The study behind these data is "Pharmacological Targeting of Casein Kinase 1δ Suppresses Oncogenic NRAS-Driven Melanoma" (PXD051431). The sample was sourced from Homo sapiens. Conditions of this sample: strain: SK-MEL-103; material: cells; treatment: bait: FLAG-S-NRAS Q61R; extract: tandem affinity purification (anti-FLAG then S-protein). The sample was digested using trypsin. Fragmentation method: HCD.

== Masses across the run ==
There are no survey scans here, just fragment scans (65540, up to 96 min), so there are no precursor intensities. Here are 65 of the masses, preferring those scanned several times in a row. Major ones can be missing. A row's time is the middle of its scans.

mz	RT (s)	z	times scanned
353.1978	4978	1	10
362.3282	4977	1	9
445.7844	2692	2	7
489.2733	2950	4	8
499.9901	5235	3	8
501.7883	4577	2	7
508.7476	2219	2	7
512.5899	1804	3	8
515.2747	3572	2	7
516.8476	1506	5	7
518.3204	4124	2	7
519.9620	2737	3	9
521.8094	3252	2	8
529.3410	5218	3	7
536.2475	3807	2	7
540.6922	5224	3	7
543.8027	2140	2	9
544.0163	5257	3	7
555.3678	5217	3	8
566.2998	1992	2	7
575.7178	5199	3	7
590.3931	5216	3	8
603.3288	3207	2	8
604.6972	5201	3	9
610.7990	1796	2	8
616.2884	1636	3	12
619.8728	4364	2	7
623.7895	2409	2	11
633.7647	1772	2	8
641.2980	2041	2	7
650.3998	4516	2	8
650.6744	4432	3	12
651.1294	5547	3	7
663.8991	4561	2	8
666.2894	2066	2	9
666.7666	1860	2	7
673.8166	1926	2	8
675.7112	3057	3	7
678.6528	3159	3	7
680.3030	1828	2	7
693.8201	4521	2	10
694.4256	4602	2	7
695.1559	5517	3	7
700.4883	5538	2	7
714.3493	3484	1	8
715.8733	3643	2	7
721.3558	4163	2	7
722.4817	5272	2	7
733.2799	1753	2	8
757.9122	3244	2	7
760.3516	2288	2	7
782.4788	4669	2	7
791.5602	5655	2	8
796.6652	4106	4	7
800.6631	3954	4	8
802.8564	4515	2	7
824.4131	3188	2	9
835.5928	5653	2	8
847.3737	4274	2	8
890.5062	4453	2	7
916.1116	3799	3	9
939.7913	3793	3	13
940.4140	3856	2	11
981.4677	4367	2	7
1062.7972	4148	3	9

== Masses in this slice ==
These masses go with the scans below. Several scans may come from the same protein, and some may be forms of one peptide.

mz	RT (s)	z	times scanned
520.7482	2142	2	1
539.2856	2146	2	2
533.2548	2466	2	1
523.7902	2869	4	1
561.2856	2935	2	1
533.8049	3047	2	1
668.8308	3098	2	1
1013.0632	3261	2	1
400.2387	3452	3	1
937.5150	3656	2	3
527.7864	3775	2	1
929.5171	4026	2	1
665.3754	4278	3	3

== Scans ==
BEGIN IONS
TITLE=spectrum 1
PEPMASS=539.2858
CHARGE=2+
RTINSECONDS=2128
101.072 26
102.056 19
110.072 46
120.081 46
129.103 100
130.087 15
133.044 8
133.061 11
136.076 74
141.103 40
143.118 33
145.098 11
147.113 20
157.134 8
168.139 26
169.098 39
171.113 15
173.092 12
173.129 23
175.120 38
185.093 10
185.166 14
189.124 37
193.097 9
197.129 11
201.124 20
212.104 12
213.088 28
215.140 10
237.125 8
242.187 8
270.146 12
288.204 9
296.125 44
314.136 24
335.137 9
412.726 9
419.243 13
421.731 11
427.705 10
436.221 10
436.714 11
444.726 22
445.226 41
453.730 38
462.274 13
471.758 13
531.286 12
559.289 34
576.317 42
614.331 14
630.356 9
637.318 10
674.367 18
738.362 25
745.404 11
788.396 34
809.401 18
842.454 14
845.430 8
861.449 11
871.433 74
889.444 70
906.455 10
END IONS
Peptide candidates:
* KIGYNPDTVA | very high
From: Elongation factor 1-alpha 1 (EEF1A1, P68104) (or a close relative)
Identified fragments: 189.124 y2 | 242.187 b2 | 462.274 b4 | 576.317 b5 | 788.396 b7 | 889.444 b8 | 445.226 b8^2+ | 171.113 y2-18 | 559.289 b5-17 | 871.433 b8-18 | 436.221 b8-18^2+ | 436.714 b8-17^2+ | 861.449 a8 | 296.125 internal-PDT-18 | 314.136 internal-PDT | 335.137 internal-GYN | 136.076 immonium Y

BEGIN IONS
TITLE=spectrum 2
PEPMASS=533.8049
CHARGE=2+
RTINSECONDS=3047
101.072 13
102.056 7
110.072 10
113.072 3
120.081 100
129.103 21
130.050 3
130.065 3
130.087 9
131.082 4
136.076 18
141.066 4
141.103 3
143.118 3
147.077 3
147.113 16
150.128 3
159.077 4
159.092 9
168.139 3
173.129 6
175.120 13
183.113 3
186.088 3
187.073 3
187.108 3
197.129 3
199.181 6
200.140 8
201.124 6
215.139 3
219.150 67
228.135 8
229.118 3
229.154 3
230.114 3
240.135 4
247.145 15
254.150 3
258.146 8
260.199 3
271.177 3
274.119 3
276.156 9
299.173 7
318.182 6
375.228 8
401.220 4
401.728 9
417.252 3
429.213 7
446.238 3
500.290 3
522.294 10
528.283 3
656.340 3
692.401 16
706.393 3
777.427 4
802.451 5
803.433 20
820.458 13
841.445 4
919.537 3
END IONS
Peptide candidates:
* FVQGIFVEK | very high
From: Ras-related protein Rap-1b (RAP1B, P61224) (or a close relative)
Identified fragments: 147.113 y1 | 276.156 y2 | 375.228 y3 | 522.294 y4 | 692.401 y6 | 820.458 y7 | 919.537 y8 | 247.145 b2 | 129.103 y1-18 | 130.087 y1-17 | 258.146 y2-18 | 802.451 y7-18 | 803.433 y7-17 | 401.728 y7-18^2+ | 528.283 b5-17 | 219.150 a2 | 186.088 internal-QG | 200.140 internal-VQ-28 | 201.124 internal-VE-28 | 228.135 internal-VQ | 229.118 internal-VE | 299.173 internal-QGI | 318.182 internal-GIF | 417.252 internal-GIFV | 446.238 internal-QGIF | 101.072 immonium Q | 102.056 immonium E | 120.081 immonium F

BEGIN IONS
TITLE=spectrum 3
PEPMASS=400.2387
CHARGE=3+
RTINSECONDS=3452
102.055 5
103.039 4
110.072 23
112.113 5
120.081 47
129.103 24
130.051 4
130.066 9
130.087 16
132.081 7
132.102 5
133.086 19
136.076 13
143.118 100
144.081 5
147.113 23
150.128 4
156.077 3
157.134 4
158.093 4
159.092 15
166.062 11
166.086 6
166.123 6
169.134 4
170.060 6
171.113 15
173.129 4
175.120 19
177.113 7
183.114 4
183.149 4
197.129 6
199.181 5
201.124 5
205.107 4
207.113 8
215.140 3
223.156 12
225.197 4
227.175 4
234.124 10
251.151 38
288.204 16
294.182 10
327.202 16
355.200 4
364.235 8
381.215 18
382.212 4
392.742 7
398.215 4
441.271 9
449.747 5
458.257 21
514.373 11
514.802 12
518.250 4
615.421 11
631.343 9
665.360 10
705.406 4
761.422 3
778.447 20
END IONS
Peptide candidates:
* GILHLGNISFK | very high
From: Unconventional myosin-Ie (MYO1E, Q12965)
Identified fragments: 147.113 y1 | 294.182 y2 | 381.215 y3 | 665.360 y6 | 778.447 y7 | 458.257 y8^2+ | 514.802 y9^2+ | 171.113 b2 | 705.406 b7 | 129.103 y1-18 | 130.087 y1-17 | 761.422 y7-17 | 449.747 y8-17^2+ | 143.118 a2 | 173.129 internal-IS-28 | 183.114 internal-IS-18 | 199.181 internal-IL-28 | 201.124 internal-IS | 223.156 internal-LH-28 | 227.175 internal-IL | 251.151 internal-LH | 364.235 internal-ILH | 110.072 immonium H | 120.081 immonium F

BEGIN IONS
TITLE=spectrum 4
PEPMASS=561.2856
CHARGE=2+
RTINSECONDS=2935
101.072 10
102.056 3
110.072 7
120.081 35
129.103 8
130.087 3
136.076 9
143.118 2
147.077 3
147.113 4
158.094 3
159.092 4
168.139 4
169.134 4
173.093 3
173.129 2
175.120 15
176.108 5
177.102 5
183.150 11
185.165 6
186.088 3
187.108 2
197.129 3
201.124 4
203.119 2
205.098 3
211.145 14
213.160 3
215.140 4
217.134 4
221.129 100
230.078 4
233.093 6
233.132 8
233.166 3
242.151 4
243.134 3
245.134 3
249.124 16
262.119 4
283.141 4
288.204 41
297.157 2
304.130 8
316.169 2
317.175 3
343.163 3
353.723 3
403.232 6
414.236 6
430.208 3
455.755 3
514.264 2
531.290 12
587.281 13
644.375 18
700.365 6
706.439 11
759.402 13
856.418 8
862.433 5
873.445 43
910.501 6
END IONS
Peptide candidates:
* TFNDLQDLR | very high
From: Ras-related protein Rap-1b (RAP1B, P61224) (or a close relative)
Identified fragments: 175.120 y1 | 288.204 y2 | 403.232 y3 | 531.290 y4 | 644.375 y5 | 759.402 y6 | 873.445 y7 | 249.124 b2 | 158.094 y1-17 | 514.264 y4-17 | 856.418 y7-17 | 221.129 a2 | 230.078 internal-ND | 242.151 internal-LQ | 262.119 internal-FN | 343.163 internal-NDL | 101.072 immonium Q | 120.081 immonium F

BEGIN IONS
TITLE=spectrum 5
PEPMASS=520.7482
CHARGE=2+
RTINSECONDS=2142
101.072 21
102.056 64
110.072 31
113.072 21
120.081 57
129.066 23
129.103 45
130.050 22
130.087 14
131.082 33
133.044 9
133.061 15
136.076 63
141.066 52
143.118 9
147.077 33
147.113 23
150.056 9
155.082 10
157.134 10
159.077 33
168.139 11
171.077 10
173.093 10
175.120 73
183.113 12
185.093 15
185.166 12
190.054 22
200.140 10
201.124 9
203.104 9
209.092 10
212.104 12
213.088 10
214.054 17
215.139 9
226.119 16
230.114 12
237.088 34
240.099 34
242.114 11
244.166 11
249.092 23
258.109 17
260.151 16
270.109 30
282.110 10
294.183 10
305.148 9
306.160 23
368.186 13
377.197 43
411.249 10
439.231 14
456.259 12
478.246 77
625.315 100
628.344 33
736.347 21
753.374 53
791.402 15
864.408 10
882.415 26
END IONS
Peptide candidates:
* GTEQFTAMR | very high
From: Ras-related protein Rap-1b (RAP1B, P61224) (or a close relative)
Identified fragments: 175.120 y1 | 306.160 y2 | 377.197 y3 | 478.246 y4 | 625.315 y5 | 753.374 y6 | 882.415 y7 | 159.077 b2 | 736.347 y6-17 | 368.186 y6-18^2+ | 864.408 y7-18 | 141.066 b2-18 | 270.109 b3-18 | 131.082 a2 | 155.082 internal-TA-18 | 173.093 internal-TA | 230.114 internal-EQ-28 | 240.099 internal-EQ-18 | 258.109 internal-EQ | 101.072 immonium Q | 102.056 immonium E | 120.081 immonium F

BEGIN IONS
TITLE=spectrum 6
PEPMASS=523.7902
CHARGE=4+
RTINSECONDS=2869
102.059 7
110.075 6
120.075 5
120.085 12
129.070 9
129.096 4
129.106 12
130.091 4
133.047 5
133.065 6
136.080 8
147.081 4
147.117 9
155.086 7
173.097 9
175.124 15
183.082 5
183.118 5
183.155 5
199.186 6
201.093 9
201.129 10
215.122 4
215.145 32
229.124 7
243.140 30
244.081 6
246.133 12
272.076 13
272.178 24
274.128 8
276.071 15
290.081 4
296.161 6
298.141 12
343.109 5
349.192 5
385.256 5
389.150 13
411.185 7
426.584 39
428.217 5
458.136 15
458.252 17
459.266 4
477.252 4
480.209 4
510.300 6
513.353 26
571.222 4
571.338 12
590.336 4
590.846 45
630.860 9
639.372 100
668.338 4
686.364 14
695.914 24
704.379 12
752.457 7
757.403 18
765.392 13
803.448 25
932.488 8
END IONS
Peptide candidates:
* EALDC(cam)ILPPTRPTDKPLR | high
From: Elongation factor 1-alpha 1 (EEF1A1, P68104) (or a close relative)
Identified fragments: 385.256 y3 | 513.353 y4 | 590.846 y10^2+ | 639.372 y11^2+ | 426.584 y11^3+ | 695.914 y12^2+ | 752.457 y13^2+ | 630.860 y11-17^2+ | 296.161 b3-18 | 411.185 b4-18 | 571.222 b5-18 | 389.150 internal-LDC(cam) | 668.338 internal-PTRPTD

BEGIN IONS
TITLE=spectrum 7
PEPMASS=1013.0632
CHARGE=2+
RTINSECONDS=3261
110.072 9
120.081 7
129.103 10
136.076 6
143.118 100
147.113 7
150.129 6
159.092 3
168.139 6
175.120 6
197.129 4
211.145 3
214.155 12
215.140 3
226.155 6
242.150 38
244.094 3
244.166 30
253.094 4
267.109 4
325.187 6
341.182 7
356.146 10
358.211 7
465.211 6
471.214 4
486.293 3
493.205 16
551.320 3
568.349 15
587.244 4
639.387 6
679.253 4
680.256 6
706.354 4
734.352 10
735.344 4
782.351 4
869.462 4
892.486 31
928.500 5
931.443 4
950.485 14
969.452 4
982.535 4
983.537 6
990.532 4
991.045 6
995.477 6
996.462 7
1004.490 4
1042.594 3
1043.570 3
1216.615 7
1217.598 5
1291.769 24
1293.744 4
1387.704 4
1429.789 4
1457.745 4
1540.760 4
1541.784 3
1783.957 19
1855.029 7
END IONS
Peptide candidates:
* (cam)-VAPEEHPILLTEAPLNPK | low
From: POTE ankyrin domain family member E (POTEE, Q6S8J3) (or a close relative), if the peptide is right
Identified fragments: 147.113 y1 | 244.166 y2 | 358.211 y3 | 568.349 y5 | 639.387 y6 | 869.462 y8 | 325.187 b3 | 1043.570 b9 | 1457.745 b13 | 226.155 y2-18 | 341.182 y3-17 | 551.320 y5-17 | 129.103 a1 | 110.072 immonium H

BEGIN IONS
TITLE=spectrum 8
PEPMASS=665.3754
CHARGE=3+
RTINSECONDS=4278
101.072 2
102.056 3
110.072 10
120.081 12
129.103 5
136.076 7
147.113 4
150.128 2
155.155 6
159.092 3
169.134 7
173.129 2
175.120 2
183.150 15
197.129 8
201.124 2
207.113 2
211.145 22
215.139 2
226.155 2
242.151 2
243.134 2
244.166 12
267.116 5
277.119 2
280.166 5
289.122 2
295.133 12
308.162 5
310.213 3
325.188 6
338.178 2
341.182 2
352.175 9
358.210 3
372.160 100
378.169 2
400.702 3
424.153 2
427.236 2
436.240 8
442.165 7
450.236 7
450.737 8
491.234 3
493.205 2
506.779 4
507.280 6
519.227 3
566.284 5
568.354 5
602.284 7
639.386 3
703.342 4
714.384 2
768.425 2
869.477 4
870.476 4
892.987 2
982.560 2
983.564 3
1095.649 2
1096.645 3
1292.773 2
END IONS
Peptide candidates:
* (+26)-VAPEEHPILLTEAPLNPK | high
From: POTE ankyrin domain family member E (POTEE, Q6S8J3) (or a close relative)
Identified fragments: 147.113 y1 | 244.166 y2 | 358.210 y3 | 639.386 y6 | 768.425 y7 | 869.477 y8 | 982.560 y9 | 1095.649 y10 | 197.129 b2 | 450.236 b8^2+ | 506.779 b9^2+ | 129.103 y1-18 | 226.155 y2-18 | 341.182 y3-17 | 169.134 a2 | 102.056 immonium E | 110.072 immonium H | 450.737 b8^2+ isotope | 870.476 y8 isotope

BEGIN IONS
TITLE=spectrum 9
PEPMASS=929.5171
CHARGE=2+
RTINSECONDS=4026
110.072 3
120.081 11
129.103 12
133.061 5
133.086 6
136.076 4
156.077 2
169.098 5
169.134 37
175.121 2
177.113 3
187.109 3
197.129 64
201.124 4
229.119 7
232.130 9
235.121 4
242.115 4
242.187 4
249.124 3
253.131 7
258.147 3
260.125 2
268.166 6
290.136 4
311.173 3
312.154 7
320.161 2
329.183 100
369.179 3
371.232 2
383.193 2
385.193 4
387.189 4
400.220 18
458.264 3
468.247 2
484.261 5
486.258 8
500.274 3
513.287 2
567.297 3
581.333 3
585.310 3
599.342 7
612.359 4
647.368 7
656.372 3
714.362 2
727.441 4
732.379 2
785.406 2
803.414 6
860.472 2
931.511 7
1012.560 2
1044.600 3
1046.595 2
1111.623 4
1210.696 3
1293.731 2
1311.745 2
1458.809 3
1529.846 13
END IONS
Peptide candidates:
* VETGVLKPGMVVTFAPVN | very high
From: Elongation factor 1-alpha 1 (EEF1A1, P68104) (or a close relative)
Identified fragments: 133.061 y1 | 232.130 y2 | 329.183 y3 | 400.220 y4 | 229.119 b2 | 387.189 b4 | 486.258 b5 | 599.342 b6 | 727.441 b7 | 1012.560 b10 | 1111.623 b11 | 1210.696 b12 | 1311.745 b13 | 656.372 b13^2+ | 1458.809 b14 | 1529.846 b15 | 311.173 y3-18 | 383.193 y4-17 | 312.154 b3-18 | 369.179 b4-18 | 468.247 b5-18 | 581.333 b6-18 | 1293.731 b13-18 | 647.368 b13-18^2+ | 201.124 a2 | 458.264 a5 | 169.098 internal-AP | 169.134 internal-PV-28 | 197.129 internal-PV | 242.187 internal-LK | 249.124 internal-TF | 258.147 internal-TGV | 268.166 internal-APV | 320.161 internal-TFA | 371.232 internal-TGVL | 385.193 internal-PGMV | 484.261 internal-PGMVV | 585.310 internal-PGMVVT | 120.081 immonium F

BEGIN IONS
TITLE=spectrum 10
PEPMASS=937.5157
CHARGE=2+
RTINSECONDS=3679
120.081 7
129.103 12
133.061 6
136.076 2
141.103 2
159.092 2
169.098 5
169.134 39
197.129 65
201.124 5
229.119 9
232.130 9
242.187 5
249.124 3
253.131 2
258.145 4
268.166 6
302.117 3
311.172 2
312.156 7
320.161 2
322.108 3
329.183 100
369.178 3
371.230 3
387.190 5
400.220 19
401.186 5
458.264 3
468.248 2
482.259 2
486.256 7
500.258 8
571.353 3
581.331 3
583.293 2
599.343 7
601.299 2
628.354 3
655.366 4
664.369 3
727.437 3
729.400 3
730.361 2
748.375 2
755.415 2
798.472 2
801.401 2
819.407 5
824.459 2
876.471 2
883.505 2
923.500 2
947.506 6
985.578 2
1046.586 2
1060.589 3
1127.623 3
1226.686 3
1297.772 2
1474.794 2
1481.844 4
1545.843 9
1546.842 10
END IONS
Relative to scan 9, the neutral mass is about 16.00 Da heavier. The peaks in common include that scan's b4, b5, b6, b7, y1, y2, y3 and y4. Moved by the same mass, divided by the ion's charge: that scan's b11 to 1127.623, b12 to 1226.686, b13^2+ to 664.369, b14 to 1474.794, b15 to 1545.843.
Peptide candidates:
* VETGVLKPGM(ox)VVTFAPVN | very high
From: Elongation factor 1-alpha 1 (EEF1A1, P68104) (or a close relative)
Identified fragments: 133.061 y1 | 232.130 y2 | 329.183 y3 | 400.220 y4 | 229.119 b2 | 387.190 b4 | 486.256 b5 | 599.343 b6 | 727.437 b7 | 1127.623 b11 | 1226.686 b12 | 664.369 b13^2+ | 1474.794 b14 | 1545.843 b15 | 311.172 y3-18 | 729.400 y7-18 | 312.156 b3-18 | 369.178 b4-18 | 468.248 b5-18 | 581.331 b6-18 | 655.366 b13-18^2+ | 1481.844 b15-64 | 201.124 a2 | 458.264 a5 | 141.103 internal-AP-28 | 169.098 internal-AP | 169.134 internal-PV-28 | 197.129 internal-PV | 242.187 internal-LK | 249.124 internal-TF | 258.145 internal-TGV | 268.166 internal-APV | 302.117 internal-PGM(ox) | 320.161 internal-TFA | 371.230 internal-TGVL | 401.186 internal-PGM(ox)V | 500.258 internal-PGM(ox)VV | 601.299 internal-PGM(ox)VVT | 120.081 immonium F | 1546.842 b15 isotope

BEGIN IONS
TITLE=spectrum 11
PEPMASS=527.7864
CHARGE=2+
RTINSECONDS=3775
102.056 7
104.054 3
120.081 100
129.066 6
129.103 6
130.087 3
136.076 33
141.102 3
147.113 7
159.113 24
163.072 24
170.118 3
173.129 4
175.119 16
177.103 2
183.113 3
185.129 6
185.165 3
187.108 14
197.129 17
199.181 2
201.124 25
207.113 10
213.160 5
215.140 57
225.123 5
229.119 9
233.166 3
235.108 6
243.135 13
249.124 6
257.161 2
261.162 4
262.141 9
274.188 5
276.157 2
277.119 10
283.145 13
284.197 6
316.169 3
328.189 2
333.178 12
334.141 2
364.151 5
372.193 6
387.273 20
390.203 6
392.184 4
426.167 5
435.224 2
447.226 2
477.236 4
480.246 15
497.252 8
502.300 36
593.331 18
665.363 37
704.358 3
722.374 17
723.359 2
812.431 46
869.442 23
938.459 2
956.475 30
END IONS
Peptide candidates:
* EIFYDLVR | very high
From: Ras-related protein Rap-1b (RAP1B, P61224) (or a close relative)
Identified fragments: 175.119 y1 | 274.188 y2 | 387.273 y3 | 502.300 y4 | 665.363 y5 | 812.431 y6 | 243.135 b2 | 390.203 b3 | 257.161 y2-17 | 225.123 b2-18 | 372.193 b3-18 | 102.056 a1 | 215.140 a2 | 185.165 internal-LV-28 | 201.124 internal-DL-28 | 213.160 internal-LV | 229.119 internal-DL | 233.166 internal-IF-28 | 261.162 internal-IF | 328.189 internal-DLV | 392.184 internal-YDL | 426.167 internal-FYD | 120.081 immonium F | 136.076 immonium Y

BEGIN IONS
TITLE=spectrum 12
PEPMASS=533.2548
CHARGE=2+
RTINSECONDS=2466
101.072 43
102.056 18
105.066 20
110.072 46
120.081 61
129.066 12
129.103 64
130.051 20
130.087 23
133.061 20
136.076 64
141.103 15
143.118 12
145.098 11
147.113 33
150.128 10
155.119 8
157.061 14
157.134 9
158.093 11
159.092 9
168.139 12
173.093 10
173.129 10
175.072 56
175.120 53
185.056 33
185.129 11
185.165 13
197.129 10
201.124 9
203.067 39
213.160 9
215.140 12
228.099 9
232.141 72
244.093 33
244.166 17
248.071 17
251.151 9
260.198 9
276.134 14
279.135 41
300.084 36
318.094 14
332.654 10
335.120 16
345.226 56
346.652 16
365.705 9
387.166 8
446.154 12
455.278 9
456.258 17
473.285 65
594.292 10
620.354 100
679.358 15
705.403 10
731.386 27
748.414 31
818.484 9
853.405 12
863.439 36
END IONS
Peptide candidates:
* DSDQFQLGR | very high
From: Unconventional myosin-Ie (MYO1E, Q12965)
Identified fragments: 175.120 y1 | 232.141 y2 | 345.226 y3 | 473.285 y4 | 620.354 y5 | 748.414 y6 | 863.439 y7 | 203.067 b2 | 318.094 b3 | 446.154 b4 | 158.093 y1-17 | 455.278 y4-18 | 456.258 y4-17 | 731.386 y6-17 | 185.056 b2-18 | 300.084 b3-18 | 175.072 a2 | 244.093 internal-DQ | 276.134 internal-QF | 101.072 immonium Q | 120.081 immonium F

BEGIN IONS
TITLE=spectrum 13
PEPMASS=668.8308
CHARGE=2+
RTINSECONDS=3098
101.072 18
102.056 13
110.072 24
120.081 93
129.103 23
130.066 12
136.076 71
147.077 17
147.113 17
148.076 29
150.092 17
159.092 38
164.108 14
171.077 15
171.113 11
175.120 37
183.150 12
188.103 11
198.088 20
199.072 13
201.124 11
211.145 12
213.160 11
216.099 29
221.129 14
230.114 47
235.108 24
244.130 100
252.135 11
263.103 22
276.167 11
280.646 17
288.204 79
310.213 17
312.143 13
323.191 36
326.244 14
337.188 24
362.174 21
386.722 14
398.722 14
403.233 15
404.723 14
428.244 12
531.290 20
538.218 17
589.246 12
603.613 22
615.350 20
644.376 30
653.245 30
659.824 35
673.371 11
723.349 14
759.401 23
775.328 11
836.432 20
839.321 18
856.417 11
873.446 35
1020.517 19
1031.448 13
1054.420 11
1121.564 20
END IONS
Compared with scan 4, this peptide measures about 215.09 Da heavier. Recurring here: that scan's y1, y2, y3, y4, y5, y6 and y7.
Peptide candidates:
* QSTFNDLQDLR | very high
From: Ras-related protein Rap-1b (RAP1B, P61224) (or a close relative)
Identified fragments: 175.120 y1 | 288.204 y2 | 403.233 y3 | 531.290 y4 | 644.376 y5 | 759.401 y6 | 873.446 y7 | 1020.517 y8 | 1121.564 y9 | 216.099 b2 | 856.417 y7-17 | 198.088 b2-18 | 199.072 b2-17 | 1031.448 b9-18 | 101.072 a1 | 188.103 a2 | 659.824 precursor-18^2+ | 120.081 immonium F

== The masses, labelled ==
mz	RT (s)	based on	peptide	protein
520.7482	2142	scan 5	GTEQFTAMR	RAP1B (or a close relative)
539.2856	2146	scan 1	KIGYNPDTVA	EEF1A1 (or a close relative)
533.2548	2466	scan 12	DSDQFQLGR	MYO1E
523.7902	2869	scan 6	EALDC(cam)ILPPTRPTDKPLR	EEF1A1 (or a close relative)
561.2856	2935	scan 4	TFNDLQDLR	RAP1B (or a close relative)
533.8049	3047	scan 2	FVQGIFVEK	RAP1B (or a close relative)
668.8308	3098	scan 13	QSTFNDLQDLR	RAP1B (or a close relative)
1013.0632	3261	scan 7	(cam)-VAPEEHPILLTEAPLNPK (only a guess)	POTEE (or a close relative), if the peptide is right
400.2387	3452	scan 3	GILHLGNISFK	MYO1E
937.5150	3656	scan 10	VETGVLKPGM(ox)VVTFAPVN	EEF1A1 (or a close relative)
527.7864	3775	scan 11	EIFYDLVR	RAP1B (or a close relative)
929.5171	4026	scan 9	VETGVLKPGMVVTFAPVN	EEF1A1 (or a close relative)
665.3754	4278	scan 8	(+26)-VAPEEHPILLTEAPLNPK	POTEE (or a close relative)

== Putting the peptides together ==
- Scans 1, 6, 9 and 10: 3 peptides of Elongation factor 1-alpha 1 (EEF1A1, P68104). These scans cover residues 180-189, 230-247 and 267-284 of its 462 residues. Each could also come from a close relative.
- Scans 2, 4, 5, 11 and 13: 5 peptides of Ras-related protein Rap-1b (RAP1B, P61224). These scans cover residues 23-31, 60-68, 87-97 and 156-163 of its 184 residues. Each could also come from a close relative.
- Scans 3 and 12: 2 peptides of Unconventional myosin-Ie (MYO1E, Q12965). These scans cover residues 281-291 and 665-673 of its 1108 residues.